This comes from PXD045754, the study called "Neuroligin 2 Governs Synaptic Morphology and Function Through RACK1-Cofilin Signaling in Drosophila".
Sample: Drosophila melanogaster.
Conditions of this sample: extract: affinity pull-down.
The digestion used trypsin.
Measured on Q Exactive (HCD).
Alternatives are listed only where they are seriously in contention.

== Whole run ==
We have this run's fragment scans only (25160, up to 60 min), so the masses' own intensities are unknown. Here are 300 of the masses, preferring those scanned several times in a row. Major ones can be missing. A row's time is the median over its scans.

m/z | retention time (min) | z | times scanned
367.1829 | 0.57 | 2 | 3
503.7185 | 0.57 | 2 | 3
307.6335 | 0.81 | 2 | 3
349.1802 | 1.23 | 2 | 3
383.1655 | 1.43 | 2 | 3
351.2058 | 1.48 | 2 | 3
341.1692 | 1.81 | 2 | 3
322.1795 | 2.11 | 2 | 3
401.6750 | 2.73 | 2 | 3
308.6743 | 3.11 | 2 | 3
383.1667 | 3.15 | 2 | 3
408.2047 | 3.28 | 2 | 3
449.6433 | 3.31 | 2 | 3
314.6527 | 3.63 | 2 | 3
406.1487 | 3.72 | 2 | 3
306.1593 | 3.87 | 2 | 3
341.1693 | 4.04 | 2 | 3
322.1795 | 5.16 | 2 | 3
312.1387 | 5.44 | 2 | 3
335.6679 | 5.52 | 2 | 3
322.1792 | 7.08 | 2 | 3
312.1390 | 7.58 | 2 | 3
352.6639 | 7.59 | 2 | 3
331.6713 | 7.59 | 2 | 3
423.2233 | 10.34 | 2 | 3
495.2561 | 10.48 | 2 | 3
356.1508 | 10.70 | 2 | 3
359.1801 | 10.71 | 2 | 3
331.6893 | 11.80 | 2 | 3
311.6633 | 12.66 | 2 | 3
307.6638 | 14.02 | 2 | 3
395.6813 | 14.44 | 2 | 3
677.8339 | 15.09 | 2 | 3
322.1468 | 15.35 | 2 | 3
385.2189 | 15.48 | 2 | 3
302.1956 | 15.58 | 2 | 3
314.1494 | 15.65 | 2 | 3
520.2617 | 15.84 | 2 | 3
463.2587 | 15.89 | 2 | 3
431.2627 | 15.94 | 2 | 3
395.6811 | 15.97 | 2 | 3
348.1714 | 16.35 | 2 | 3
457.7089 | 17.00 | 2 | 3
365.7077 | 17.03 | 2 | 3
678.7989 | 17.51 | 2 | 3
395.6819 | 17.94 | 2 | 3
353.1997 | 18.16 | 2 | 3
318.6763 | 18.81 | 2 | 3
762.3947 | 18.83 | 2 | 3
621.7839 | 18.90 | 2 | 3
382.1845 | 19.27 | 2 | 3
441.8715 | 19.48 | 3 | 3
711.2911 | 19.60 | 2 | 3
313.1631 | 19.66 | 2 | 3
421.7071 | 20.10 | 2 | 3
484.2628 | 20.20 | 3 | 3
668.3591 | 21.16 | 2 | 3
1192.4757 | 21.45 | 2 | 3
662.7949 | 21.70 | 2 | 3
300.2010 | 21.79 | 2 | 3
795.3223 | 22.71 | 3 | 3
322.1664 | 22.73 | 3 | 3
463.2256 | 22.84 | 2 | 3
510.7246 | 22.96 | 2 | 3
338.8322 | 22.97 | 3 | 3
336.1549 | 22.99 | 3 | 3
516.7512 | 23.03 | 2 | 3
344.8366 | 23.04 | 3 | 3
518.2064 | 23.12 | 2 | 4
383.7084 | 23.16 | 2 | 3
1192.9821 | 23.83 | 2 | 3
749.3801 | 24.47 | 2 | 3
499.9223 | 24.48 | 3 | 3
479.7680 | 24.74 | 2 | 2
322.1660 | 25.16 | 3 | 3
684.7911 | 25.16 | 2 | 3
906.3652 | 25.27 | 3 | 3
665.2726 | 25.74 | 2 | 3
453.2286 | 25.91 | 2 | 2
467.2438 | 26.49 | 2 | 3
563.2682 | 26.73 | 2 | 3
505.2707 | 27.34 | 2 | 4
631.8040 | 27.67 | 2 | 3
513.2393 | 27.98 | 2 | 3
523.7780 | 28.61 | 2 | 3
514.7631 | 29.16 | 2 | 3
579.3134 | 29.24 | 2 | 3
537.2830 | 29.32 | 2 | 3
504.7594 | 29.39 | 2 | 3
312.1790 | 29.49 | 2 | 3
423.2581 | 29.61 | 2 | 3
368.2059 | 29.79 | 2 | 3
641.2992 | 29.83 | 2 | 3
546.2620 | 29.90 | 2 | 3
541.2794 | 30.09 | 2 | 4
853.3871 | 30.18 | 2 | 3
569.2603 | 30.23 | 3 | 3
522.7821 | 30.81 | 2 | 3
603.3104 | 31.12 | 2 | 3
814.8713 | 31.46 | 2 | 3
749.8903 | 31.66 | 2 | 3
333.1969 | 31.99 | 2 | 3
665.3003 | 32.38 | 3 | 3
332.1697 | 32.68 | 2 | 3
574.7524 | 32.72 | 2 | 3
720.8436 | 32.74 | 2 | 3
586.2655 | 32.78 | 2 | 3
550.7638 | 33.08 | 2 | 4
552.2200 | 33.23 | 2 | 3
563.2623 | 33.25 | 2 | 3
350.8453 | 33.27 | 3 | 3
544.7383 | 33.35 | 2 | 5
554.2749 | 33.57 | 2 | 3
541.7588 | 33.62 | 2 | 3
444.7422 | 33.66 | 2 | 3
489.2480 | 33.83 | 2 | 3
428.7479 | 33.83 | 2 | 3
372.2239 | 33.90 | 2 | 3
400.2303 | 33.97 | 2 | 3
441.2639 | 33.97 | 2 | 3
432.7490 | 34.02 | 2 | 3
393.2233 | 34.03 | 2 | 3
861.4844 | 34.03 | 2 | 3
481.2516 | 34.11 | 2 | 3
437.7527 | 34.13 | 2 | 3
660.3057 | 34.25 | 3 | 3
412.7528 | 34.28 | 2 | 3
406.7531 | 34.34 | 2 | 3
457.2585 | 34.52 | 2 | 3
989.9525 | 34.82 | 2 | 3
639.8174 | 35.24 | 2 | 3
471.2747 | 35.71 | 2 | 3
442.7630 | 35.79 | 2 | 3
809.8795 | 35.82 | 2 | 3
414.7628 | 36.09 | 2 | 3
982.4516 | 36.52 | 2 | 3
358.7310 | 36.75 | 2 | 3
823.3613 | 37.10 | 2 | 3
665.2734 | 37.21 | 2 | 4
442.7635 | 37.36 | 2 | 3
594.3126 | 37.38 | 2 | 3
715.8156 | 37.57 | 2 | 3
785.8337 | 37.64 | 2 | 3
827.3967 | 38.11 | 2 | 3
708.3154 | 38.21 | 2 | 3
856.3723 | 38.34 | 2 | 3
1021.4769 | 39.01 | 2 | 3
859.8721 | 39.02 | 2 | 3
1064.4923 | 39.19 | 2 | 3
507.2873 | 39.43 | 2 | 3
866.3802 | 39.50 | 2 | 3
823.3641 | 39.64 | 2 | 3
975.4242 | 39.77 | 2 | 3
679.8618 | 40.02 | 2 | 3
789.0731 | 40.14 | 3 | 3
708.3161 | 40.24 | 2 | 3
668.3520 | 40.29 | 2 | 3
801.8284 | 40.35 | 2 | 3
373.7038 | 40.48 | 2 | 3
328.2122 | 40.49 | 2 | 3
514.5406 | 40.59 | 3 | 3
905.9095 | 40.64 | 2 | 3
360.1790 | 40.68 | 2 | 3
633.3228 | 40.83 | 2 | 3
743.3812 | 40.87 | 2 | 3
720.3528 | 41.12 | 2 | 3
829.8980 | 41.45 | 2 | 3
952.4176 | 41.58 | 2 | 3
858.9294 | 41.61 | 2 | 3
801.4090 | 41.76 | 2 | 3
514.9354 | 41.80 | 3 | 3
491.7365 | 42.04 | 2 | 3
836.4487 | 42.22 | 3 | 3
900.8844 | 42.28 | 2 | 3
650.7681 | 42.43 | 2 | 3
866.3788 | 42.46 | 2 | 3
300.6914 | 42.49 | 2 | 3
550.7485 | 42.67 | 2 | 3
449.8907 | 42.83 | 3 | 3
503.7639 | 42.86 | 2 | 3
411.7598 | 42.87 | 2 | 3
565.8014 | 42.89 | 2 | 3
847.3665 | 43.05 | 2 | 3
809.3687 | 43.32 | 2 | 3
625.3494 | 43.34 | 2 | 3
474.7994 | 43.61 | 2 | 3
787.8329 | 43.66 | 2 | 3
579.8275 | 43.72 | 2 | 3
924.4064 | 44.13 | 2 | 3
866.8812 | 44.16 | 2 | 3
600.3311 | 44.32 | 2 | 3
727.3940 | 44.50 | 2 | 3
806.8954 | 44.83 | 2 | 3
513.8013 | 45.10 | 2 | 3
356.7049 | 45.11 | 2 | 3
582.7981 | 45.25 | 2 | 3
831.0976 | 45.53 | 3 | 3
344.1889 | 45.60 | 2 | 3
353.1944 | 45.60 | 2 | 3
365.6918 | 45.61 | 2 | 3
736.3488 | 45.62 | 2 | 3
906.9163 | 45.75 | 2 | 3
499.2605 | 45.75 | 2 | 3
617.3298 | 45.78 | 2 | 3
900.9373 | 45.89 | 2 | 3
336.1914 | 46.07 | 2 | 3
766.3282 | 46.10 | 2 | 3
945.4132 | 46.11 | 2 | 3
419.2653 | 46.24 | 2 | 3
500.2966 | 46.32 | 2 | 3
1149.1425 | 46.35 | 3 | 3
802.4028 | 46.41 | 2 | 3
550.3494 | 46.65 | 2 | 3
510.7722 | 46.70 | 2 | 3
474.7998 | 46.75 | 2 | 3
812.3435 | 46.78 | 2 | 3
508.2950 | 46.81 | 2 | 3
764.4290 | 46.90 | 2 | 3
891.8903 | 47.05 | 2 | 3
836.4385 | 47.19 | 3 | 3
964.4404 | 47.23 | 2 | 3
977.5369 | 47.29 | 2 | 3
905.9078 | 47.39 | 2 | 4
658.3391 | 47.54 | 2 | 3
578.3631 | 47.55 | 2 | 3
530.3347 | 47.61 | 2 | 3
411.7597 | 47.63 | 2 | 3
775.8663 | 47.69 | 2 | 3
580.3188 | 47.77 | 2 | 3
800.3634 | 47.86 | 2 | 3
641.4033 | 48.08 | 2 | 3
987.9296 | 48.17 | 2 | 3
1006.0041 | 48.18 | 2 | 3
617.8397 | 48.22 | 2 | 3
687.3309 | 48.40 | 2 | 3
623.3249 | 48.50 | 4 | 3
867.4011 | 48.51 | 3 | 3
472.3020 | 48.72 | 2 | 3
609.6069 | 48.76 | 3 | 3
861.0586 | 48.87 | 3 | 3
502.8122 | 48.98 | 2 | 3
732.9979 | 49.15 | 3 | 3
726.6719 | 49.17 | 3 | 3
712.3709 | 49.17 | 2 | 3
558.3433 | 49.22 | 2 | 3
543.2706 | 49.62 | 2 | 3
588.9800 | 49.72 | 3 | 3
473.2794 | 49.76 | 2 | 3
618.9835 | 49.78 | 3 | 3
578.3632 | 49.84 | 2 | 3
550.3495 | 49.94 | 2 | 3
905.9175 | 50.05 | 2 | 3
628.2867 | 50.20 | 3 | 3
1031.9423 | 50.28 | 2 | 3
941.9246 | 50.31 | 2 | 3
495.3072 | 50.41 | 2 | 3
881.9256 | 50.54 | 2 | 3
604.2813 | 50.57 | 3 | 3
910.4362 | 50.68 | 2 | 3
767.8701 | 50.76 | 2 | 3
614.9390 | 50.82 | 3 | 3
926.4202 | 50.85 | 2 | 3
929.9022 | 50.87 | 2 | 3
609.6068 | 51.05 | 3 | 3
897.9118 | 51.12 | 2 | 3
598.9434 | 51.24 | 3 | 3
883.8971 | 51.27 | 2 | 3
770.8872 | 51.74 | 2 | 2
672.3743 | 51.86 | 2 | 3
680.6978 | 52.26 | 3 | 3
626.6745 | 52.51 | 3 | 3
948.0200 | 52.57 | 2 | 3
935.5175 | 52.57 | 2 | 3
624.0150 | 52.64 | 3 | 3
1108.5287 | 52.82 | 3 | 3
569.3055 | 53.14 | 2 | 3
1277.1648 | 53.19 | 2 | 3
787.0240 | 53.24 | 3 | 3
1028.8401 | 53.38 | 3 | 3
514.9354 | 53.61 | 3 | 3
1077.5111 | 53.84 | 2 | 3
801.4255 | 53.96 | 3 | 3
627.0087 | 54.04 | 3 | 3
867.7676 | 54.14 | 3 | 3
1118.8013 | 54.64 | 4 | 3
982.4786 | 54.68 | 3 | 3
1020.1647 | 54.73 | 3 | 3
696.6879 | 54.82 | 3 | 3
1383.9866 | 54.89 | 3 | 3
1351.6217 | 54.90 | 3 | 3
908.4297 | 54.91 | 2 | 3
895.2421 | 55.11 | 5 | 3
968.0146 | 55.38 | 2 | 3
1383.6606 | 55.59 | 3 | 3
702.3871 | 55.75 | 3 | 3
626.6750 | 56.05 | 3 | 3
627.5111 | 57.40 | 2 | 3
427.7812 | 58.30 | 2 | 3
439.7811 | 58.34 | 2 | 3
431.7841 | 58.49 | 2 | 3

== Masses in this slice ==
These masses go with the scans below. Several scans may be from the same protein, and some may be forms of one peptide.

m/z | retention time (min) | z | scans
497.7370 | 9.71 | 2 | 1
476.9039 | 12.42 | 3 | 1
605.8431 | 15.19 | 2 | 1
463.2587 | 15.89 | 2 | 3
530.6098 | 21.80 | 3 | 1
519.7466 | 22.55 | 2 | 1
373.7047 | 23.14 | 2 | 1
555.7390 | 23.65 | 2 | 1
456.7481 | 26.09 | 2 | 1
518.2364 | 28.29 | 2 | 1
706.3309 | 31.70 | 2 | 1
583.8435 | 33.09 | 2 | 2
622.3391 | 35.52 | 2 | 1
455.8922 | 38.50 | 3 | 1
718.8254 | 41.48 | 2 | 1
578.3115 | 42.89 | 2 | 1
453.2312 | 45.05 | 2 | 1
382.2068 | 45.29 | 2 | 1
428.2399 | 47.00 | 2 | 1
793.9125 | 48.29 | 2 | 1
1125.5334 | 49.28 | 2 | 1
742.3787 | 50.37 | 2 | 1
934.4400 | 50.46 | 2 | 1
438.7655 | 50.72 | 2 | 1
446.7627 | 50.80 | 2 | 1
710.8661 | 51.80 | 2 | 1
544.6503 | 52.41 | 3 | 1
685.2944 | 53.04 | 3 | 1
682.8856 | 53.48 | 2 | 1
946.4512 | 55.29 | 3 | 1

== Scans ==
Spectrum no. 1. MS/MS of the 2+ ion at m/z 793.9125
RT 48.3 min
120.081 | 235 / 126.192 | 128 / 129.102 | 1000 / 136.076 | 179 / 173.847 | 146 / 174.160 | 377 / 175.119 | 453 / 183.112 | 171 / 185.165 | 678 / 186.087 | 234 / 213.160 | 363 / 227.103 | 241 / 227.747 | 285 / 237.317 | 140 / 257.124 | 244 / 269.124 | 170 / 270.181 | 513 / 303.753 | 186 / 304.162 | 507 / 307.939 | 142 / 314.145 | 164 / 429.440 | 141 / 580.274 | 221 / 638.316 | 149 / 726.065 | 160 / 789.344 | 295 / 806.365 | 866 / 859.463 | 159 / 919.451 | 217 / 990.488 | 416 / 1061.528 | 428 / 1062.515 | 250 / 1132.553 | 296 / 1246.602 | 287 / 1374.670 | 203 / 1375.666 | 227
What it could be:
* IVGANAAALPEFEER (prob. 0.99)
Protein: Glycerol-3-phosphate dehydrogenase [NAD(+)], cytoplasmic (Gpdh1, P13706)
Peaks accounted for:
* 175.119 = y_1
* 304.162 = y_2
* 580.274 = y_4
* 806.365 = y_6
* 919.451 = y_7
* 990.488 = y_8
* 1061.528 = y_9
* 1132.553 = y_10
* 1246.602 = y_11
* 1374.670 = y_13
* 213.160 = b_2
* 270.181 = b_3
* 789.344 = y_6-17
* 185.165 = a_2
* 186.087 = internal AN
* 227.103 = internal PE
* 257.124 = internal ANA
* 314.145 = internal GANA
* 120.081 = immonium F
* 1375.666 = y_13 M+1

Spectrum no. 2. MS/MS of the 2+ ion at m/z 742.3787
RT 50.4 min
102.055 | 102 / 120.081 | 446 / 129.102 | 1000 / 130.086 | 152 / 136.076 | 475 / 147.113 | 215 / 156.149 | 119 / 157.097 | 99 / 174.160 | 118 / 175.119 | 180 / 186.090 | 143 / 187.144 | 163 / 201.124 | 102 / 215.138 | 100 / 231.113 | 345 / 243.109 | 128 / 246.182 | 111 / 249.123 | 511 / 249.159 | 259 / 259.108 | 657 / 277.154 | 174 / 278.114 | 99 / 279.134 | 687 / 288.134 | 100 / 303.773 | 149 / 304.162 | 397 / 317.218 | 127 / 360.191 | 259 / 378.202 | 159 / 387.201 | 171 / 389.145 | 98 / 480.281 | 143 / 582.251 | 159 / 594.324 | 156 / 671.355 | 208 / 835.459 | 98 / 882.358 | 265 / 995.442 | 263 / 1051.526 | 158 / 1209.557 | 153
What it could be:
* EFGVTDIQNYAVK (prob. 0.99)
Protein: Hsc70Cb, isoform G (Hsp110, M9MSL3)
Peaks accounted for:
* 147.113 = y_1
* 246.182 = y_2
* 317.218 = y_3
* 480.281 = y_4
* 594.324 = y_5
* 835.459 = y_7
* 1051.526 = y_9
* 129.102 = y_1-18
* 130.086 = y_1-17
* 259.108 = b_2-18
* 102.055 = a_1
* 249.123 = a_2
* 120.081 = immonium F
* 136.076 = immonium Y

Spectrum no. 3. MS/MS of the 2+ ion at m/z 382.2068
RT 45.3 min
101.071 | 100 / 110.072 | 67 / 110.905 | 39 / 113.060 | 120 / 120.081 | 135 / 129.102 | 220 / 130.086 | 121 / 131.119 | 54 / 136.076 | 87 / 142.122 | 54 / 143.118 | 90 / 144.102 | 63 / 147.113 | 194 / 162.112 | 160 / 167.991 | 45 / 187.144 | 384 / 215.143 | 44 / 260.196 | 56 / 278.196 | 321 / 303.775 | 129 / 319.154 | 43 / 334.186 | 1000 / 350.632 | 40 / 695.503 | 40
What it could be: unassigned

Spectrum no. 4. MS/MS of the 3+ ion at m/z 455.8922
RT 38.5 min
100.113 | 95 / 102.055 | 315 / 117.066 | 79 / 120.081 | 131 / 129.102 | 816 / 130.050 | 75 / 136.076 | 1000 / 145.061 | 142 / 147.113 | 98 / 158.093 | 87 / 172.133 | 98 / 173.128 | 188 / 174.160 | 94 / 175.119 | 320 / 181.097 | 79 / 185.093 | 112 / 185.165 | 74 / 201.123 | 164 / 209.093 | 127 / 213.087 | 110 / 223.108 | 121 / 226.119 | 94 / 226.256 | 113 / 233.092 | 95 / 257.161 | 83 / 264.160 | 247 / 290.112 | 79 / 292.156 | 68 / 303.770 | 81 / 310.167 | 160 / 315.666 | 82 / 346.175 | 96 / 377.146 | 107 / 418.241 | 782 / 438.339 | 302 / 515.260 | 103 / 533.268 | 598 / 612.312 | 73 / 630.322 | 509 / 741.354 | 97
What it could be:
* GSYSLVEPDGSVR (prob. 0.90)
Protein: Cuticular protein 62Bc, isoform A (Cpr62Bc, Q9W077)
Peaks accounted for:
* 175.119 = y_1
* 418.241 = y_4
* 533.268 = y_5
* 630.322 = y_6
* 315.666 = y_6^2
* 145.061 = b_2
* 158.093 = y_1-17
* 257.161 = y_2-17
* 515.260 = y_5-18
* 612.312 = y_6-18
* 741.354 = y_7-18
* 290.112 = b_3-18
* 377.146 = b_4-18
* 117.066 = a_2
* 173.128 = internal SL-28
* 185.093 = internal PD-28
* 201.123 = internal SL
* 213.087 = internal PD
* 102.055 = immonium E
* 136.076 = immonium Y

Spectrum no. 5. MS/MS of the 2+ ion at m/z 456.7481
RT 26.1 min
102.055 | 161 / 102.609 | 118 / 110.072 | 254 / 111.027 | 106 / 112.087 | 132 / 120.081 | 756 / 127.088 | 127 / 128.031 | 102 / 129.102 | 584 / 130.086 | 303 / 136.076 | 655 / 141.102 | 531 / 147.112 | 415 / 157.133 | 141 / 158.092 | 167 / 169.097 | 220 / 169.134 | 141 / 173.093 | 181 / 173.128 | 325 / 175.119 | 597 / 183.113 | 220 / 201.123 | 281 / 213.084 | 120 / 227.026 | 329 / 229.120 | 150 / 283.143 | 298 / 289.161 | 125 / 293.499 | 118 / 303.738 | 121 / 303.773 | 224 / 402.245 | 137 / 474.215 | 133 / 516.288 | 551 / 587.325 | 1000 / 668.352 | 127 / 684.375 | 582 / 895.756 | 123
What it could be:
* LDPANINR (prob. 0.99)
Protein: Contactin (Cont, Q9VN14)
Peaks accounted for:
* 175.119 = y_1
* 289.161 = y_2
* 402.245 = y_3
* 516.288 = y_4
* 587.325 = y_5
* 684.375 = y_6
* 229.120 = b_2
* 158.092 = y_1-17
* 201.123 = a_2
* 112.087 = immonium R-17

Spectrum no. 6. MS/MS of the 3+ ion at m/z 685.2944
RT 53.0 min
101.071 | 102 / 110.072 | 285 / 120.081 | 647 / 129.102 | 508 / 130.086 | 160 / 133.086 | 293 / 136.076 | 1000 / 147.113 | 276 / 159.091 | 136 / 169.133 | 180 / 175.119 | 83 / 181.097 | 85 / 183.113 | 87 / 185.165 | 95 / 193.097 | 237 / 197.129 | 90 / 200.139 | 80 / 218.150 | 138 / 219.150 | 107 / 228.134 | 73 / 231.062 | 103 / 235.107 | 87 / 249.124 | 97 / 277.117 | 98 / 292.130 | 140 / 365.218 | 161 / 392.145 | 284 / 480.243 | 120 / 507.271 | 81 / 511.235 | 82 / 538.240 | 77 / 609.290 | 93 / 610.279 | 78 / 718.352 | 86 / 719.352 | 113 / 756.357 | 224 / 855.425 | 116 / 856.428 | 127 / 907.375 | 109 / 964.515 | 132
What it could be:
* GYYQDDDDNIVFEDFAK (prob. 0.90)
Protein: Phosrestin-1 (Arr2, P19107)
Peaks accounted for:
* 147.113 = y_1
* 218.150 = y_2
* 365.218 = y_3
* 183.113 = y_3^2
* 480.243 = y_4
* 609.290 = y_5
* 756.357 = y_6
* 855.425 = y_7
* 129.102 = y_1-18
* 130.086 = y_1-17
* 200.139 = y_2-18
* 193.097 = a_2
* 228.134 = internal NI
* 231.062 = internal DD
* 249.124 = internal FE-28
* 277.117 = internal FE
* 292.130 = internal YQ
* 392.145 = internal FED
* 101.071 = immonium Q
* 120.081 = immonium F
* 136.076 = immonium Y
* 856.428 = y_7 M+1

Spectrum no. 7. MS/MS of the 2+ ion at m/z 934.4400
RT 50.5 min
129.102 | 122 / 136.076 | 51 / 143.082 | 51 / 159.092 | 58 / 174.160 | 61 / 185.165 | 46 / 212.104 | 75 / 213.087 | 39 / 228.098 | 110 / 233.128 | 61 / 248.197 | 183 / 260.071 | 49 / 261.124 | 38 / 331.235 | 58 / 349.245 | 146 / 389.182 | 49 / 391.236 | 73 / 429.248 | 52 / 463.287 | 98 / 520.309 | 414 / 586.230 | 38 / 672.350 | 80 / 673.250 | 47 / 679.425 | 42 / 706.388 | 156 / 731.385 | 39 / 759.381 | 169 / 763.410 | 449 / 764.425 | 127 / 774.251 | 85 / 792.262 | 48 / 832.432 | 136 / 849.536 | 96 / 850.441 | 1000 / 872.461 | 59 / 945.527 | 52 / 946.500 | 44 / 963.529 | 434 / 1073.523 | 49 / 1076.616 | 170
What it could be:
* LNC[Carbamidomethyl]GTLGGEMQTDVPFK isolated at M+1 (prob. 0.50)
Protein: Phosrestin-1 (Arr2, P19107), if the peptide is right
Peaks accounted for:
* 391.236 = y_3
* 706.388 = y_6
* 129.102 = y_1-18

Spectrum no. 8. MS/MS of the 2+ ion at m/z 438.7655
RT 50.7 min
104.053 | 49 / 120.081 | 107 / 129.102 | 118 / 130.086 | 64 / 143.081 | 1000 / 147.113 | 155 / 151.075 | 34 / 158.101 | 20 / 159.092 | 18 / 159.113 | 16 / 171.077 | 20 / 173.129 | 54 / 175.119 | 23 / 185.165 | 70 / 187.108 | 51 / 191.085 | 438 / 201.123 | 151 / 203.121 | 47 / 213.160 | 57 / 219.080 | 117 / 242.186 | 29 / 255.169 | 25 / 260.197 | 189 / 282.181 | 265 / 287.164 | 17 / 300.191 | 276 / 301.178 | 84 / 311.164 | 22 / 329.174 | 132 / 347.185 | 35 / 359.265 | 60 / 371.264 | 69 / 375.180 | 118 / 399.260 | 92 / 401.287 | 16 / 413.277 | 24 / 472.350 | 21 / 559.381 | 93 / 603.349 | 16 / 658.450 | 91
What it could be:
* SMVSLVIK (prob. 0.99)
Protein: Phosrestin-1 (Arr2, P19107)
Peaks accounted for:
* 147.113 = y_1
* 260.197 = y_2
* 359.265 = y_3
* 472.350 = y_4
* 559.381 = y_5
* 658.450 = y_6
* 219.080 = b_2
* 129.102 = y_1-18
* 130.086 = y_1-17
* 242.186 = y_2-18
* 191.085 = a_2
* 282.181 = internal VSL-18
* 300.191 = internal VSL
* 399.260 = internal VSLV
* 413.277 = internal SLVI
* 104.053 = immonium M

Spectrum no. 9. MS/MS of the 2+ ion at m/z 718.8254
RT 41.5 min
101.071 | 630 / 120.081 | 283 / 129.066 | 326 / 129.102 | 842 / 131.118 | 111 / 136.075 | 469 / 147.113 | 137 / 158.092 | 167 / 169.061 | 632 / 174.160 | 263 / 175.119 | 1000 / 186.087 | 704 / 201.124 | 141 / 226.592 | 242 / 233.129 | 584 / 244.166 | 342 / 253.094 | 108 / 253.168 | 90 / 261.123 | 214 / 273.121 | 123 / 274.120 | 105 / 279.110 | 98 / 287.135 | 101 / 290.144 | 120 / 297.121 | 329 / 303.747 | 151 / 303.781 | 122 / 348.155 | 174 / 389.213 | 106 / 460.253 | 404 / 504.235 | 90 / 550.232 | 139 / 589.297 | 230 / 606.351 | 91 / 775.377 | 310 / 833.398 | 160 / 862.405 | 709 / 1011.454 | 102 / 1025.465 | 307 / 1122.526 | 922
What it could be:
* EGQPYSWEAVDR (prob. 0.99)
Protein: Transient receptor potential protein (trp, P19334)
Peaks accounted for:
* 175.119 = y_1
* 290.144 = y_2
* 389.213 = y_3
* 460.253 = y_4
* 589.297 = y_5
* 775.377 = y_6
* 862.405 = y_7
* 1025.465 = y_8
* 1122.526 = y_9
* 158.092 = y_1-17
* 273.121 = y_2-17
* 504.235 = y_8-18^2
* 169.061 = b_2-18
* 297.121 = b_3-18
* 287.135 = a_3
* 186.087 = internal GQ
* 233.129 = internal PY-28
* 261.123 = internal PY
* 274.120 = internal SW
* 348.155 = internal PYS
* 101.071 = immonium Q
* 136.075 = immonium Y

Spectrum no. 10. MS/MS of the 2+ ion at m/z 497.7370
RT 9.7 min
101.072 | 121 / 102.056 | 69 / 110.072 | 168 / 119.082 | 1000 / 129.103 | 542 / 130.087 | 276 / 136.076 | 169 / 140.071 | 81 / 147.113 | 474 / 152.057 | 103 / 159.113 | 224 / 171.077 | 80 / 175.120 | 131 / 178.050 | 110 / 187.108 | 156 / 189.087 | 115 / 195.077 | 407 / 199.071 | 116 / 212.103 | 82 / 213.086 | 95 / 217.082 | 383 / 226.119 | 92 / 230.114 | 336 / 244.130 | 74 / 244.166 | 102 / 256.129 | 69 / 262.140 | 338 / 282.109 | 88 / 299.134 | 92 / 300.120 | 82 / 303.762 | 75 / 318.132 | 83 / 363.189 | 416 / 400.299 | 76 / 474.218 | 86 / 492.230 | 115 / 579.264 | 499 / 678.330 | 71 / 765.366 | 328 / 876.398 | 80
What it could be:
* TQSVSETDK (prob. 0.99)
Protein: Luciferin 4-monooxygenase (pdgy, Q9VXZ8)
Peaks accounted for:
* 147.113 = y_1
* 262.140 = y_2
* 363.189 = y_3
* 492.230 = y_4
* 579.264 = y_5
* 678.330 = y_6
* 765.366 = y_7
* 230.114 = b_2
* 129.103 = y_1-18
* 130.087 = y_1-17
* 244.130 = y_2-18
* 474.218 = y_4-18
* 876.398 = y_8-17
* 212.103 = b_2-18
* 213.086 = b_2-17
* 299.134 = b_3-18
* 300.120 = b_3-17
* 159.113 = internal SV-28
* 187.108 = internal SV
* 189.087 = internal SE-28
* 199.071 = internal SE-18
* 217.082 = internal SE
* 318.132 = internal SET
* 101.072 = immonium Q
* 102.056 = immonium E

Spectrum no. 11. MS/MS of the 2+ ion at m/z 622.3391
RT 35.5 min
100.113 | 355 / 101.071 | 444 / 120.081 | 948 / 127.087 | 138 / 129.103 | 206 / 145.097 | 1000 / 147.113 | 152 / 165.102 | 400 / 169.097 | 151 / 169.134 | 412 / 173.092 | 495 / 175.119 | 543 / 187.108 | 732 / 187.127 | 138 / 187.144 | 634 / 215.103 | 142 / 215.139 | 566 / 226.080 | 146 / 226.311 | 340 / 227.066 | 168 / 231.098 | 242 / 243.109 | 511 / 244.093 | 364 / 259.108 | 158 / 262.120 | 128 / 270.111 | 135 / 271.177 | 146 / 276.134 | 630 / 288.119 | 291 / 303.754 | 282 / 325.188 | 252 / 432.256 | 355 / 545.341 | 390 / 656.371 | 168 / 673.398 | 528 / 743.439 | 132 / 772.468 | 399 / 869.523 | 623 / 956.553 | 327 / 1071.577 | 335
What it could be:
* TADSPVQISAVR (prob. 0.90)
Protein: Hsc70Cb, isoform G (Hsp110, M9MSL3)
Peaks accounted for:
* 175.119 = y_1
* 432.256 = y_4
* 545.341 = y_5
* 673.398 = y_6
* 772.468 = y_7
* 869.523 = y_8
* 956.553 = y_9
* 1071.577 = y_10
* 173.092 = b_2
* 288.119 = b_3
* 656.371 = y_6-17
* 270.111 = b_3-18
* 145.097 = a_2
* 325.188 = internal PVQ
* 101.071 = immonium Q

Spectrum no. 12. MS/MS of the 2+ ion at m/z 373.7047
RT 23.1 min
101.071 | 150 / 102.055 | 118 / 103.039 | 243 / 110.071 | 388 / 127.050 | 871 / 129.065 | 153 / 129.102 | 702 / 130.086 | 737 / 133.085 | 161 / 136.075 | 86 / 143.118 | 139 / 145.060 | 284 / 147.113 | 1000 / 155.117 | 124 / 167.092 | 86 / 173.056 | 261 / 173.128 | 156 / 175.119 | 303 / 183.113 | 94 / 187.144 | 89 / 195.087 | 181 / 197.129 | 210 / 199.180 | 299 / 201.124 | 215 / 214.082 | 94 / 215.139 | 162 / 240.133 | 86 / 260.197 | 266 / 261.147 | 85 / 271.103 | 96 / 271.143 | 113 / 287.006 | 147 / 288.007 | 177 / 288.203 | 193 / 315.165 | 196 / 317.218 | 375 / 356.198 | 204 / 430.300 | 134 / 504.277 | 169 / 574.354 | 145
What it could be:
* GDGSIGIK (prob. 0.99)
Protein: Hsc70Cb, isoform G (Hsp110, M9MSL3)
Peaks accounted for:
* 147.113 = y_1
* 260.197 = y_2
* 317.218 = y_3
* 430.300 = y_4
* 574.354 = y_6
* 173.056 = b_2
* 129.102 = y_1-18
* 130.086 = y_1-17
* 145.060 = a_2
* 315.165 = internal GSIG

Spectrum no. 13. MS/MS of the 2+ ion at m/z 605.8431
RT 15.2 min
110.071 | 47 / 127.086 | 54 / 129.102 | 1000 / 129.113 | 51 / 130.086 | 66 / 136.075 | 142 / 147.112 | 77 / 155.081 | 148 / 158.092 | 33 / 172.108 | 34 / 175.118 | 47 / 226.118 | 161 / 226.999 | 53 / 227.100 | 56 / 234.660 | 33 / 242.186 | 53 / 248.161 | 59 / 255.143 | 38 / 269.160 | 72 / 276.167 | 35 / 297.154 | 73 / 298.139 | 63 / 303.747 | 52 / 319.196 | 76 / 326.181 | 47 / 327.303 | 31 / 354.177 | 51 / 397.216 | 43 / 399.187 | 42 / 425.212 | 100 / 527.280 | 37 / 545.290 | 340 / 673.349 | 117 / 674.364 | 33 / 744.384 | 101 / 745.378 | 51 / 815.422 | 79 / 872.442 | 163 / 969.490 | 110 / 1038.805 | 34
What it could be:
* LKPGAAGAPEATK (prob. 0.99)
Protein: Transient receptor potential protein (trp, P19334)
Peaks accounted for:
* 147.112 = y_1
* 248.161 = y_2
* 319.196 = y_3
* 545.290 = y_5
* 673.349 = y_7
* 744.384 = y_8
* 815.422 = y_9
* 872.442 = y_10
* 969.490 = y_11
* 242.186 = b_2
* 129.102 = y_1-18
* 130.086 = y_1-17
* 527.280 = y_5-18
* 226.118 = internal PGA
* 297.154 = internal PGAA
* 298.139 = internal APE
* 354.177 = internal PGAAG
* 399.187 = internal PEAT
* 425.212 = internal PGAAGA

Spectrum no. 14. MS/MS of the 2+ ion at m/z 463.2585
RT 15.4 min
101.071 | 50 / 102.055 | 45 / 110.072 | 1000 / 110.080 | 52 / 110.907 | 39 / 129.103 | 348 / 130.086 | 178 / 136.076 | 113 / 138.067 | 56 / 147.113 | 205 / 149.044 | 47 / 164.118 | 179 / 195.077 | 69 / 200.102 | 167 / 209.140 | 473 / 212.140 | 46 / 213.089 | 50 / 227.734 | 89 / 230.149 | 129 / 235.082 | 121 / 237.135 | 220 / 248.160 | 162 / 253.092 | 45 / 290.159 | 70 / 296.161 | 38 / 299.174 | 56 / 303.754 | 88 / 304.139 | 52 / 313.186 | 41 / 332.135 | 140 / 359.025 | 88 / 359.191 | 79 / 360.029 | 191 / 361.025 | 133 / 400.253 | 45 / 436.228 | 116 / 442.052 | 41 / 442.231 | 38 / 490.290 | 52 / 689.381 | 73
What it could be:
* HVAQLETK (prob. 0.98)
Protein: Phosrestin-1 (Arr2, P19107)
Peaks accounted for:
* 147.113 = y_1
* 248.160 = y_2
* 490.290 = y_4
* 689.381 = y_6
* 237.135 = b_2
* 436.228 = b_4
* 129.103 = y_1-18
* 130.086 = y_1-17
* 230.149 = y_2-18
* 359.191 = y_3-18
* 290.159 = b_3-18
* 209.140 = a_2
* 200.102 = internal AQ
* 313.186 = internal AQL
* 442.231 = internal AQLE
* 101.071 = immonium Q
* 102.055 = immonium E
* 110.072 = immonium H

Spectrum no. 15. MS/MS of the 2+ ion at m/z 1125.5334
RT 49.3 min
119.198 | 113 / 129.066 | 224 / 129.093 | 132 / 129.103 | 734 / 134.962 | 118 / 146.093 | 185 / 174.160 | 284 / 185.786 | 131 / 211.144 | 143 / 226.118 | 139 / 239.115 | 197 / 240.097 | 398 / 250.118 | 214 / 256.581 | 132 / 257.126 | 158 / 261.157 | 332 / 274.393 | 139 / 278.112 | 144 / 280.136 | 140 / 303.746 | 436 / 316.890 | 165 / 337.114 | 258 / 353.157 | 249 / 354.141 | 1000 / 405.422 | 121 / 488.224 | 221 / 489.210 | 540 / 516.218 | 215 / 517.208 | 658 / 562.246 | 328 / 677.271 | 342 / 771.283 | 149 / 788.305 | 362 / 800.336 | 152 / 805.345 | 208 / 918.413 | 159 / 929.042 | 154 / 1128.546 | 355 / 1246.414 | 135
What it could be:
* QQNYVSDISSPLIQDEGDNK (prob. 0.90)
Protein: RE23625p (HspB8, Q8IQW5)
Peaks accounted for:
* 261.157 = y_2
* 562.246 = y_5
* 677.271 = y_6
* 805.345 = y_7
* 918.413 = y_8
* 1128.546 = y_10
* 257.126 = b_2
* 129.103 = y_1-18
* 788.305 = y_7-17
* 239.115 = b_2-18
* 240.097 = b_2-17
* 353.157 = b_3-18
* 354.141 = b_3-17
* 516.218 = b_4-18
* 517.208 = b_4-17
* 211.144 = internal PL
* 250.118 = internal NY-28
* 278.112 = internal NY

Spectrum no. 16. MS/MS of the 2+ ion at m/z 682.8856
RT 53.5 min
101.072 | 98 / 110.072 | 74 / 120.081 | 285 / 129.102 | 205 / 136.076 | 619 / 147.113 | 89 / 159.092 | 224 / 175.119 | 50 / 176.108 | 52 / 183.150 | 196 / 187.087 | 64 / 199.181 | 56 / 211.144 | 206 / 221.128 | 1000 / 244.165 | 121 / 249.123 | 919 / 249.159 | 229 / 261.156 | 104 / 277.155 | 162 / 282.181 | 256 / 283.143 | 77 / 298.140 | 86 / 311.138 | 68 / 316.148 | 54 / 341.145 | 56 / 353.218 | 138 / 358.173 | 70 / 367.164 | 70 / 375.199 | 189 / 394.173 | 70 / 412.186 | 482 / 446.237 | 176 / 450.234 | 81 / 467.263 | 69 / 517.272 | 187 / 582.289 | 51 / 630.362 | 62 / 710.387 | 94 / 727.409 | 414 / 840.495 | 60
What it could be:
* TFYLIPLAANNK (prob. 0.99)
Protein: Phosrestin-1 (Arr2, P19107)
Peaks accounted for:
* 147.113 = y_1
* 261.156 = y_2
* 375.199 = y_3
* 446.237 = y_4
* 517.272 = y_5
* 630.362 = y_6
* 727.409 = y_7
* 840.495 = y_8
* 249.123 = b_2
* 412.186 = b_3
* 129.102 = y_1-18
* 358.173 = y_3-17
* 710.387 = y_7-17
* 394.173 = b_3-18
* 221.128 = a_2
* 183.150 = internal IP-28
* 211.144 = internal IP
* 249.159 = internal YL-28
* 277.155 = internal YL
* 282.181 = internal PLA
* 283.143 = internal FY-28
* 311.138 = internal FY
* 353.218 = internal PLAA
* 467.263 = internal PLAAN
* 120.081 = immonium F
* 136.076 = immonium Y

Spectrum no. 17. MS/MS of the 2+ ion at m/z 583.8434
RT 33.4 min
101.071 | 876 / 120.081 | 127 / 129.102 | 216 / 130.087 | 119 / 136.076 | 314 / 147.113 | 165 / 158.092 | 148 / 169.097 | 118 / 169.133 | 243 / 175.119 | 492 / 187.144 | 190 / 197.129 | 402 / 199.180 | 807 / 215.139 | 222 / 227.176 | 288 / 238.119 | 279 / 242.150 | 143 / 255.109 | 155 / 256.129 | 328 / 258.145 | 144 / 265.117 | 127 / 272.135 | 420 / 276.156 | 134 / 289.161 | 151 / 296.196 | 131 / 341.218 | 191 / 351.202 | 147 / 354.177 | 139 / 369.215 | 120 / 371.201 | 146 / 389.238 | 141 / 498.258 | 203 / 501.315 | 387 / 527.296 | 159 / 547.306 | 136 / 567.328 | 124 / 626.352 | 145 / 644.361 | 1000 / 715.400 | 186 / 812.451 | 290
What it could be:
* LLQPAPGTIEK (prob. 0.99)
Protein: Phosrestin-1 (Arr2, P19107)
Peaks accounted for:
* 147.113 = y_1
* 276.156 = y_2
* 389.238 = y_3
* 547.306 = y_5
* 644.361 = y_6
* 715.400 = y_7
* 812.451 = y_8
* 527.296 = y_10^2
* 227.176 = b_2
* 129.102 = y_1-18
* 130.087 = y_1-17
* 258.145 = y_2-18
* 626.352 = y_6-18
* 199.180 = a_2
* 238.119 = internal PGT-18
* 256.129 = internal PGT
* 369.215 = internal PGTI
* 498.258 = internal PGTIE
* 101.071 = immonium Q

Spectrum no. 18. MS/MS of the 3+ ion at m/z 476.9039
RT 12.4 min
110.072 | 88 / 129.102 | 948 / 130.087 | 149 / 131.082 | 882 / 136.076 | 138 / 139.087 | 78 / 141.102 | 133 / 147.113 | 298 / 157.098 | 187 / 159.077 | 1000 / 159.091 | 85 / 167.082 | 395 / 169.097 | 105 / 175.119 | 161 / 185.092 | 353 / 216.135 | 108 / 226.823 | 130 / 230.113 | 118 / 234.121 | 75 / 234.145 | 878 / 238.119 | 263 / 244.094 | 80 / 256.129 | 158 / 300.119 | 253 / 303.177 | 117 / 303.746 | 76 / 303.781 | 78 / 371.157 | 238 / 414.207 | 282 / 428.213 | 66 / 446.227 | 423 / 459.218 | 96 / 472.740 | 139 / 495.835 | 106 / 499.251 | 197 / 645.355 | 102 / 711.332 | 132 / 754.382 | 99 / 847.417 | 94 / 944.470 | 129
What it could be:
* SAAPSAPSDAKPDSK (prob. 0.99)
Protein: Transient receptor potential protein (trp, P19334)
Peaks accounted for:
* 147.113 = y_1
* 234.145 = y_2
* 446.227 = y_4
* 645.355 = y_6
* 847.417 = y_8
* 944.470 = y_9
* 472.740 = y_9^2
* 159.077 = b_2
* 230.113 = b_3
* 129.102 = y_1-18
* 130.087 = y_1-17
* 216.135 = y_2-18
* 428.213 = y_4-18
* 499.251 = y_10-18^2
* 131.082 = a_2
* 141.102 = internal AP-28
* 157.098 = internal PS-28
* 167.082 = internal PS-18
* 169.097 = internal AP
* 185.092 = internal PS
* 238.119 = internal APS-18
* 256.129 = internal APS
* 300.119 = internal PSD
* 371.157 = internal APSD

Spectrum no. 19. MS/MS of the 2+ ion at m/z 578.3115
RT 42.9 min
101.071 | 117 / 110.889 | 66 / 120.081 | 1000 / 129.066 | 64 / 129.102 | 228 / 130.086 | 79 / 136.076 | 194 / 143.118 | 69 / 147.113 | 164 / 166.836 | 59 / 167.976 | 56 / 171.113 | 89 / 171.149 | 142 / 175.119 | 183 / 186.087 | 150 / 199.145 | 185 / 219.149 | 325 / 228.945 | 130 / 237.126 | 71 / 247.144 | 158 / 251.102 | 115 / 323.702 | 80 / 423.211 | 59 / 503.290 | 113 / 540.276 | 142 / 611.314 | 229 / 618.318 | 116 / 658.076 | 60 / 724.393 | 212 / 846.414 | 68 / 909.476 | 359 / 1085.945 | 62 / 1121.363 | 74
What it could be:
* VFGQLATTYR (prob. 0.99)
Protein: Phosrestin-1 (Arr2, P19107)
Peaks accounted for:
* 175.119 = y_1
* 540.276 = y_4
* 611.314 = y_5
* 724.393 = y_6
* 909.476 = y_8
* 247.144 = b_2
* 219.149 = a_2
* 186.087 = internal GQ
* 101.071 = immonium Q
* 120.081 = immonium F
* 136.076 = immonium Y

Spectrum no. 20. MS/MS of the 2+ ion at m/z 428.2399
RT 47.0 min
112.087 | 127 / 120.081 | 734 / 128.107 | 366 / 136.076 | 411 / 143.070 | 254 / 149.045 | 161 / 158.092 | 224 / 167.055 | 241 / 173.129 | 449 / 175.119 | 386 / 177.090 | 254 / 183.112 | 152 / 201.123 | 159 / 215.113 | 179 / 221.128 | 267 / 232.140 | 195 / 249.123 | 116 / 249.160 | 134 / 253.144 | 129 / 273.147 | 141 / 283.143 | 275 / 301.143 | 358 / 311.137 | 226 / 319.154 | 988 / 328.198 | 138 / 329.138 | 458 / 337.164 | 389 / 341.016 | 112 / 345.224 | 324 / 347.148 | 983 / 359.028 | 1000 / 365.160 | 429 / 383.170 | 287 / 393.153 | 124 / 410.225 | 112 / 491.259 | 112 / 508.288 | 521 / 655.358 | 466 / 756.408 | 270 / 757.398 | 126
What it could be:
* VTFYLGR (prob. 0.99)
Protein: Phosrestin-1 (Arr2, P19107)
Peaks accounted for:
* 175.119 = y_1
* 232.140 = y_2
* 345.224 = y_3
* 508.288 = y_4
* 655.358 = y_5
* 756.408 = y_6
* 201.123 = b_2
* 158.092 = y_1-17
* 215.113 = y_2-17
* 328.198 = y_3-17
* 491.259 = y_4-17
* 183.112 = b_2-18
* 173.129 = a_2
* 112.087 = immonium R-17
* 120.081 = immonium F
* 136.076 = immonium Y

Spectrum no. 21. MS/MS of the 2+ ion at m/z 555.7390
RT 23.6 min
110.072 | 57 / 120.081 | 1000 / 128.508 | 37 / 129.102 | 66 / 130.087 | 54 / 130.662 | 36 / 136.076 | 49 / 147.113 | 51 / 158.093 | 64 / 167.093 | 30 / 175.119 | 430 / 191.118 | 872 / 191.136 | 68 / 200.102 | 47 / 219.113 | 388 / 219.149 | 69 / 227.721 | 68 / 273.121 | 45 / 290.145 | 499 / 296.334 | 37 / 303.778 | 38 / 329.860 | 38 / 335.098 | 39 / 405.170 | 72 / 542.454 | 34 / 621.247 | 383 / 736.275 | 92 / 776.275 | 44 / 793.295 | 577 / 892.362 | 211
What it could be:
* AFVGDSEDDR (prob. 0.99)
Protein: Phosrestin-1 (Arr2, P19107)
Peaks accounted for:
* 175.119 = y_1
* 290.145 = y_2
* 405.170 = y_3
* 621.247 = y_5
* 736.275 = y_6
* 793.295 = y_7
* 892.362 = y_8
* 219.113 = b_2
* 158.093 = y_1-17
* 273.121 = y_2-17
* 776.275 = y_7-17
* 191.118 = a_2
* 120.081 = immonium F

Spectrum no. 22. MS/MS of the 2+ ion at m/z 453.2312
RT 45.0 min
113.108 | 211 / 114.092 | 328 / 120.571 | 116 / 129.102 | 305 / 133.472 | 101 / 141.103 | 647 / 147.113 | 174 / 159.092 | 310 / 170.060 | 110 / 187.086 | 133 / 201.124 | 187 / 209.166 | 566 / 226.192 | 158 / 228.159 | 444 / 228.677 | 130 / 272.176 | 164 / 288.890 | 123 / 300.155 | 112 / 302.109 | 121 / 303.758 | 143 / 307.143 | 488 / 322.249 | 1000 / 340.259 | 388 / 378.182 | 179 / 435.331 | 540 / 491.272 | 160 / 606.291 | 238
What it could be:
* IWDLAC[Carbamidomethyl]K (prob. 0.99)
Protein: Small ribosomal subunit protein RACK1 (Rack1, O18640)
Peaks accounted for:
* 147.113 = y_1
* 307.143 = y_2
* 378.182 = y_3
* 491.272 = y_4
* 606.291 = y_5
* 129.102 = y_1-18
* 272.176 = a_2
* 300.155 = internal DLA
* 159.092 = immonium W

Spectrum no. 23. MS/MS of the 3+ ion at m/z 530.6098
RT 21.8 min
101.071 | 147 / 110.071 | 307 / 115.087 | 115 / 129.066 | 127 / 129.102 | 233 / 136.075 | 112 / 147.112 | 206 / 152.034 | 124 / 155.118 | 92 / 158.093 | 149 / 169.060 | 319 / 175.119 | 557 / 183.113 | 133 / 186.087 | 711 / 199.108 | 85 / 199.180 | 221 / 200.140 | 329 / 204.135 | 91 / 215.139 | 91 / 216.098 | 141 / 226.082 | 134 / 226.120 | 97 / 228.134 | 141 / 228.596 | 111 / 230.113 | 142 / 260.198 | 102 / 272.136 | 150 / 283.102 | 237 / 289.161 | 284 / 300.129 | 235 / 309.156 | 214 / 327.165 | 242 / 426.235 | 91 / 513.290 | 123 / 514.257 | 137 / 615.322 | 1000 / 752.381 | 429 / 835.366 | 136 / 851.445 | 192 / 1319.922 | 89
What it could be:
* GQNIPTQVHPQGSAR (prob. 0.90)
Protein: Jitterbug, isoform N (jbug, A0A0B4KFF9)
Peaks accounted for:
* 175.119 = y_1
* 615.322 = y_6
* 752.381 = y_7
* 851.445 = y_8
* 426.235 = y_8^2
* 186.087 = b_2
* 300.129 = b_3
* 169.060 = b_2-17
* 283.102 = b_3-17
* 158.093 = a_2
* 272.136 = a_3
* 199.108 = internal PT
* 200.140 = internal NI-28
* 216.098 = internal GSA
* 226.120 = internal PQ
* 228.134 = internal NI
* 230.113 = internal TQ
* 309.156 = internal PTQ-18
* 327.165 = internal PTQ
* 101.071 = immonium Q
* 110.071 = immonium H

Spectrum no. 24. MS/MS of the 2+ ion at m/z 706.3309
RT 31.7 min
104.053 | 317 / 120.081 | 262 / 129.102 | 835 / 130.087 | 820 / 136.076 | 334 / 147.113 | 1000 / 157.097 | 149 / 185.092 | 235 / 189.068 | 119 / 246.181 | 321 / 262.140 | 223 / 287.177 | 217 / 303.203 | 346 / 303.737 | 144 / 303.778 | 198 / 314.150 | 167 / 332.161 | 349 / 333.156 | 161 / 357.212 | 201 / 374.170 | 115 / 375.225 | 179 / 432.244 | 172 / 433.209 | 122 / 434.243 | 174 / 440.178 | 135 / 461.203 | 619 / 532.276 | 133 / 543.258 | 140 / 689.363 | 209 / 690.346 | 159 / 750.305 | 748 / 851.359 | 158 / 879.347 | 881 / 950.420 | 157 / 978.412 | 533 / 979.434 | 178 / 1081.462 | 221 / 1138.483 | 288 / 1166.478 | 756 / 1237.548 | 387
What it could be:
* YGREEDEVMGVK (prob. 0.99)
Protein: Phosrestin-1 (Arr2, P19107)
Peaks accounted for:
* 147.113 = y_1
* 246.181 = y_2
* 303.203 = y_3
* 434.243 = y_4
* 750.305 = b_6
* 879.347 = b_7
* 440.178 = b_7^2
* 978.412 = b_8
* 1166.478 = b_10
* 129.102 = y_1-18
* 130.087 = y_1-17
* 851.359 = a_7
* 950.420 = a_8
* 1138.483 = a_10
* 157.097 = internal GV
* 189.068 = internal MG
* 104.053 = immonium M
* 136.076 = immonium Y

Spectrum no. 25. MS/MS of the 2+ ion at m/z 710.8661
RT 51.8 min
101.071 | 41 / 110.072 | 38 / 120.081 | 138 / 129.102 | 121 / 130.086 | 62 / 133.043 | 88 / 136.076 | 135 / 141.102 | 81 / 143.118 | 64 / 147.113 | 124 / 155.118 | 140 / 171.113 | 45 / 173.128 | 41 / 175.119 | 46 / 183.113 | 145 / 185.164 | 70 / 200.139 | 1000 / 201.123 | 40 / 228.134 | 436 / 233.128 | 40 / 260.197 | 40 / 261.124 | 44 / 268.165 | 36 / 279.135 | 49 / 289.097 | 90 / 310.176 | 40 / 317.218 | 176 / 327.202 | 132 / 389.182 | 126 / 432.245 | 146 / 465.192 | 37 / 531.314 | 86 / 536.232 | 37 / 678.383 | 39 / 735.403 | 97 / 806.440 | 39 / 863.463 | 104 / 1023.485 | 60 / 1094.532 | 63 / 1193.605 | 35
What it could be:
* NIVAC[Carbamidomethyl]GAGFVDGLK (prob. 0.99)
Protein: Glycerol-3-phosphate dehydrogenase [NAD(+)], cytoplasmic (Gpdh1, P13706)
Peaks accounted for:
* 147.113 = y_1
* 260.197 = y_2
* 317.218 = y_3
* 432.245 = y_4
* 531.314 = y_5
* 678.383 = y_6
* 735.403 = y_7
* 806.440 = y_8
* 863.463 = y_9
* 1023.485 = y_10
* 1094.532 = y_11
* 1193.605 = y_12
* 228.134 = b_2
* 327.202 = b_3
* 129.102 = y_1-18
* 130.086 = y_1-17
* 310.176 = b_3-17
* 200.139 = a_2
* 143.118 = internal VA-28
* 171.113 = internal VA
* 289.097 = internal AC[Carbamidomethyl]G
* 120.081 = immonium F
* 133.043 = immonium C(cam)

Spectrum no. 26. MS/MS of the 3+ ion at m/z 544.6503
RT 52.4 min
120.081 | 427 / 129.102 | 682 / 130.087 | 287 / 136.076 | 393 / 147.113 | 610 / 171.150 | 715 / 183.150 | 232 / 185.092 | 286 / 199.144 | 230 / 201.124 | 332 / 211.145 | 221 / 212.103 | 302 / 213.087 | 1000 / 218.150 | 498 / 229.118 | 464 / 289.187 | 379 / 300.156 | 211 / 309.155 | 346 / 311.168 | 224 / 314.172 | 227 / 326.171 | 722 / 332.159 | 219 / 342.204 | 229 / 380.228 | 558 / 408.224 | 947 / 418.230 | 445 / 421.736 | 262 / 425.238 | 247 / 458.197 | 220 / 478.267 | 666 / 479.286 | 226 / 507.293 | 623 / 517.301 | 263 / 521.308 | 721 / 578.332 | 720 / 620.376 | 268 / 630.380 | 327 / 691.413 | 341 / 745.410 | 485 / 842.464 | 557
What it could be:
* LPPNVVAVPDLVEAAK (prob. 0.99)
Protein: Glycerol-3-phosphate dehydrogenase [NAD(+)], cytoplasmic (Gpdh1, P13706)
Peaks accounted for:
* 147.113 = y_1
* 218.150 = y_2
* 289.187 = y_3
* 418.230 = y_4
* 517.301 = y_5
* 630.380 = y_6
* 745.410 = y_7
* 842.464 = y_8
* 421.736 = y_8^2
* 211.145 = b_2
* 521.308 = b_5
* 620.376 = b_6
* 691.413 = b_7
* 129.102 = y_1-18
* 130.087 = y_1-17
* 201.124 = y_2-17
* 183.150 = a_2
* 300.156 = internal VEA
* 309.155 = internal PPN
* 326.171 = internal PDL
* 342.204 = internal LVE
* 408.224 = internal PPNV
* 425.238 = internal VPDL
* 507.293 = internal PPNVV
* 578.332 = internal PPNVVA

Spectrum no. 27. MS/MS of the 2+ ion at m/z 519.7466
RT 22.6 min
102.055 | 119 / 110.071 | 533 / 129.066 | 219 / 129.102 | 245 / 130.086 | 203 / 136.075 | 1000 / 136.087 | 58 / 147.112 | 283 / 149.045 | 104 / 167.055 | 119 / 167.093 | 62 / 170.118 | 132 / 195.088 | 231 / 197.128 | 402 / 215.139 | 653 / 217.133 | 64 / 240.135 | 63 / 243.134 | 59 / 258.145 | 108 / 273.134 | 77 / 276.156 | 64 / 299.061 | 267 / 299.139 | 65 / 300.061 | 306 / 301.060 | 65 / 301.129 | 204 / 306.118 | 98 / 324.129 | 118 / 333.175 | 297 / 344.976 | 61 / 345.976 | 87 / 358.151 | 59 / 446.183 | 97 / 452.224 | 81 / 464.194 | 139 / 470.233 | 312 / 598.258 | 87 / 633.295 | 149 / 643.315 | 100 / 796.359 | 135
What it could be:
* EIYYHGEK (prob. 0.95)
Protein: Phosrestin-1 (Arr2, P19107)
Peaks accounted for:
* 147.112 = y_1
* 276.156 = y_2
* 333.175 = y_3
* 470.233 = y_4
* 633.295 = y_5
* 796.359 = y_6
* 243.134 = b_2
* 129.102 = y_1-18
* 130.086 = y_1-17
* 258.145 = y_2-18
* 452.224 = y_4-18
* 102.055 = a_1
* 215.139 = a_2
* 167.093 = internal HG-28
* 195.088 = internal HG
* 273.134 = internal YH-28
* 301.129 = internal YH
* 306.118 = internal HGE-18
* 324.129 = internal HGE
* 358.151 = internal YHG
* 464.194 = internal YYH
* 110.071 = immonium H
* 136.075 = immonium Y

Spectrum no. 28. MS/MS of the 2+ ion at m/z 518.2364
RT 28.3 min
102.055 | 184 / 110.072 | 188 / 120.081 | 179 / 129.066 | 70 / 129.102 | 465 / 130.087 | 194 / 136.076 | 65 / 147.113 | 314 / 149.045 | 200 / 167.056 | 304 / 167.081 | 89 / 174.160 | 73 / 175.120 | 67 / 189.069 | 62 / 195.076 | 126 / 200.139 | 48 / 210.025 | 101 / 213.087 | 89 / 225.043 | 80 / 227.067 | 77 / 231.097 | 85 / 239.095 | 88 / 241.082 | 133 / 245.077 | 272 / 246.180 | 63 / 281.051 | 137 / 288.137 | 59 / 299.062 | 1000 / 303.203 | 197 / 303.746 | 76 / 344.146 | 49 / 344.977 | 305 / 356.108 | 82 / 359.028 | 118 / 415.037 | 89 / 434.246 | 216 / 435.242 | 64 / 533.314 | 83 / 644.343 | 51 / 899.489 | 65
Relative to scan 24, this peptide measures about 376.19 Da lighter. Shared peaks include that scan's y_1, y_2, y_3 and y_4.
What it could be:
* EEDEVMGVK (prob. 0.99)
Protein: Phosrestin-1 (Arr2, P19107)
Peaks accounted for:
* 147.113 = y_1
* 246.180 = y_2
* 303.203 = y_3
* 434.246 = y_4
* 533.314 = y_5
* 129.102 = y_1-18
* 130.087 = y_1-17
* 644.343 = y_6-18
* 241.082 = b_2-18
* 356.108 = b_3-18
* 102.055 = a_1
* 231.097 = a_2
* 288.137 = internal VMG
* 344.146 = internal DEV

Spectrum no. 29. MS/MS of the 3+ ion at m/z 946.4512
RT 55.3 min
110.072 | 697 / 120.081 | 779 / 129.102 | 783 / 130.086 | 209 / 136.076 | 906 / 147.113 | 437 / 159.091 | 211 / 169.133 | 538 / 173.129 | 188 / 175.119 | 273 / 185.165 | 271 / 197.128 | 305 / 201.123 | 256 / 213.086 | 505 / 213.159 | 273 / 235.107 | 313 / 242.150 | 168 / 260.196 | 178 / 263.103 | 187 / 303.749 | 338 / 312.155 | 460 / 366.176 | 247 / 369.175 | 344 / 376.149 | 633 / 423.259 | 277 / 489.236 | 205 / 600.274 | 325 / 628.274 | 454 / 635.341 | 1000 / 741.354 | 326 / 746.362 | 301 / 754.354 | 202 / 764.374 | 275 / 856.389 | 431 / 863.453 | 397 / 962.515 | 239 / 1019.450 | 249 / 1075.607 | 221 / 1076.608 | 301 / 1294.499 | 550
What it could be:
* DFIDHIDYC[Carbamidomethyl]DPVDGVIVVEPDYLK isolated at M+1 (prob. 0.99)
Protein: Phosrestin-1 (Arr2, P19107)
Peaks accounted for:
* 147.113 = y_1
* 260.196 = y_2
* 423.259 = y_3
* 635.341 = y_5
* 764.374 = y_6
* 863.453 = y_7
* 962.515 = y_8
* 1075.607 = y_9
* 263.103 = b_2
* 628.274 = b_5
* 741.354 = b_6
* 856.389 = b_7
* 1019.450 = b_8
* 1294.499 = b_10
* 129.102 = y_1-18
* 130.086 = y_1-17
* 746.362 = y_6-18
* 235.107 = a_2
* 600.274 = a_5
* 169.133 = internal PV-28
* 185.165 = internal VI-28
* 197.128 = internal PV
* 213.086 = internal DP
* 213.159 = internal VI
* 312.155 = internal DPV
* 366.176 = internal IDH
* 369.175 = internal PVDG
* 376.149 = internal PDY
* 489.236 = internal PDYL
* 110.072 = immonium H
* 120.081 = immonium F
* 136.076 = immonium Y
* 1076.608 = y_9 M+1

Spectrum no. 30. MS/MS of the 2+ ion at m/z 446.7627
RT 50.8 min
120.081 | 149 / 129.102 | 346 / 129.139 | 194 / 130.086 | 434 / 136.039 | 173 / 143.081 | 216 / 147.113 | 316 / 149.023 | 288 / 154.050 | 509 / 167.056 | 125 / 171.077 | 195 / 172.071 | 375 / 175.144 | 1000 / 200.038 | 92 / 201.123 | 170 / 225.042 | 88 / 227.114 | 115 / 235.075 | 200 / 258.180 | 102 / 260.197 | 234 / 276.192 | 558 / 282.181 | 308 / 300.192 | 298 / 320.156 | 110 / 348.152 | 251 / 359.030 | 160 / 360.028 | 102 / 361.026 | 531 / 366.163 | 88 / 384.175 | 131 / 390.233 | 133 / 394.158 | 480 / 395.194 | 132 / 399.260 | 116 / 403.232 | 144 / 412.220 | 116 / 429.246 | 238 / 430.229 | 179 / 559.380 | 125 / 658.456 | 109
Relative to scan 8, this peptide measures about 15.99 Da heavier. Recurring here: that scan's y_1, y_2, y_5 and y_6. Shifted by that mass: that scan's b_2 to 235.075.
What it could be:
* SM[Oxidation]VSLVIK (prob. 0.90)
Protein: Phosrestin-1 (Arr2, P19107)
Peaks accounted for:
* 147.113 = y_1
* 260.197 = y_2
* 559.380 = y_5
* 658.456 = y_6
* 235.075 = b_2
* 129.102 = y_1-18
* 130.086 = y_1-17
* 171.077 = b_2-64

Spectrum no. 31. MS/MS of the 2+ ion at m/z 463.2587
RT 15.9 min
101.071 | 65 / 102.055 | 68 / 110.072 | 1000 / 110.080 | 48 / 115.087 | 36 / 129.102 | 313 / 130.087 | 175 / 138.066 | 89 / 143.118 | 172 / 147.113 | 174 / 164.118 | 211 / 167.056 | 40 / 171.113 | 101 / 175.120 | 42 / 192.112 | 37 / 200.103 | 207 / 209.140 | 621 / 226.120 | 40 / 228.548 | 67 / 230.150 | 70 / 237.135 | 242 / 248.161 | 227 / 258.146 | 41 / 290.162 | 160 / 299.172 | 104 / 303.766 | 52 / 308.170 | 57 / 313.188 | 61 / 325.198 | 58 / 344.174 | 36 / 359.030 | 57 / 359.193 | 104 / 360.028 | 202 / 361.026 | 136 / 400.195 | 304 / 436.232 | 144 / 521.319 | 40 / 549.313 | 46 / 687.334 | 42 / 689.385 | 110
The same precursor as scan 14. Recurring here: scan 14's b_2, b_4, y_1, y_2 and y_6.
What it could be:
* HVAQLETK (prob. 0.99)
Protein: Phosrestin-1 (Arr2, P19107)
Peaks accounted for:
* 147.113 = y_1
* 248.161 = y_2
* 689.385 = y_6
* 237.135 = b_2
* 308.170 = b_3
* 436.232 = b_4
* 549.313 = b_5
* 129.102 = y_1-18
* 130.087 = y_1-17
* 230.150 = y_2-18
* 359.193 = y_3-18
* 290.162 = b_3-18
* 209.140 = a_2
* 521.319 = a_5
* 143.118 = internal VA-28
* 171.113 = internal VA
* 200.103 = internal AQ
* 299.172 = internal VAQ
* 313.188 = internal AQL
* 101.071 = immonium Q
* 102.055 = immonium E
* 110.072 = immonium H

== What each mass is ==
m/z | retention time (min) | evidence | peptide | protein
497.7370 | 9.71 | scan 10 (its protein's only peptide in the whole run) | TQSVSETDK | pdgy (rests on one peptide)
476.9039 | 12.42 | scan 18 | SAAPSAPSDAKPDSK | trp
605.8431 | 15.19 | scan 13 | LKPGAAGAPEATK | trp
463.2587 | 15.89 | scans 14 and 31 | HVAQLETK | Arr2
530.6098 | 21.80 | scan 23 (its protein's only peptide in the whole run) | GQNIPTQVHPQGSAR | jbug (rests on one peptide)
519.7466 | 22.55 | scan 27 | EIYYHGEK | Arr2
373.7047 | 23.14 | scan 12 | GDGSIGIK | Hsp110
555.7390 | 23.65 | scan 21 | AFVGDSEDDR | Arr2
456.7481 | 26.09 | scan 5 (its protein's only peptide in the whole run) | LDPANINR | Cont (rests on one peptide)
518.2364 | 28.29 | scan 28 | EEDEVMGVK | Arr2
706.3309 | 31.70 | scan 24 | YGREEDEVMGVK | Arr2
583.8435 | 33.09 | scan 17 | LLQPAPGTIEK | Arr2
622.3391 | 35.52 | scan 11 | TADSPVQISAVR | Hsp110
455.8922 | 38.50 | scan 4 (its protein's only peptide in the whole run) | GSYSLVEPDGSVR | Cpr62Bc (rests on one peptide)
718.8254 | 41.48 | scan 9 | EGQPYSWEAVDR | trp
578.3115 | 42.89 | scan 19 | VFGQLATTYR | Arr2
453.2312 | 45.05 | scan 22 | IWDLAC[Carbamidomethyl]K | Rack1
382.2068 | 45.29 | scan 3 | unlabelled | -
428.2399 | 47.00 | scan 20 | VTFYLGR | Arr2
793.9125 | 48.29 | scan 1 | IVGANAAALPEFEER | Gpdh1
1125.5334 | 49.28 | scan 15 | QQNYVSDISSPLIQDEGDNK | HspB8
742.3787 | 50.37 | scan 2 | EFGVTDIQNYAVK | Hsp110
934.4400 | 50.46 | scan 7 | LNC[Carbamidomethyl]GTLGGEMQTDVPFK isolated at M+1 (only a guess) | Arr2, if the peptide is right
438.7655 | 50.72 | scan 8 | SMVSLVIK | Arr2
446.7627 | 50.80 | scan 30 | SM[Oxidation]VSLVIK | Arr2
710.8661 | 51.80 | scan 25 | NIVAC[Carbamidomethyl]GAGFVDGLK | Gpdh1
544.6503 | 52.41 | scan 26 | LPPNVVAVPDLVEAAK | Gpdh1
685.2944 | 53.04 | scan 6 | GYYQDDDDNIVFEDFAK | Arr2
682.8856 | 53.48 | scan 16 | TFYLIPLAANNK | Arr2
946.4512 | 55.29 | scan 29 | DFIDHIDYC[Carbamidomethyl]DPVDGVIVVEPDYLK isolated at M+1 | Arr2

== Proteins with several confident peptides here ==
- Scans 1, 25 and 26: 3 peptides of Glycerol-3-phosphate dehydrogenase [NAD(+)], cytoplasmic (Gpdh1, P13706). These scans cover residues 22-36, 70-85 and 207-220 of its 363 residues.
- Scans 2, 11 and 12: 3 peptides of Hsc70Cb, isoform G (Hsp110, M9MSL3). These scans cover residues 95-102, 388-400 and 755-766 of its 836 residues.
- Scans 6, 8, 14, 16, 17, 19, 20, 21, 24, 27, 28, 29, 30 and 31: 12 peptides of Phosrestin-1 (Arr2, P19107). These scans cover residues 17-23, 25-48, 52-73, 146-155, 160-167, 205-212, 250-257, 271-282, 345-355 and 375-391 of its 401 residues. Scan 7 may belong here too.
- Scans 9, 13 and 18: 3 peptides of Transient receptor potential protein (trp, P19334). These scans cover residues 125-136 and 1110-1137 of its 1275 residues.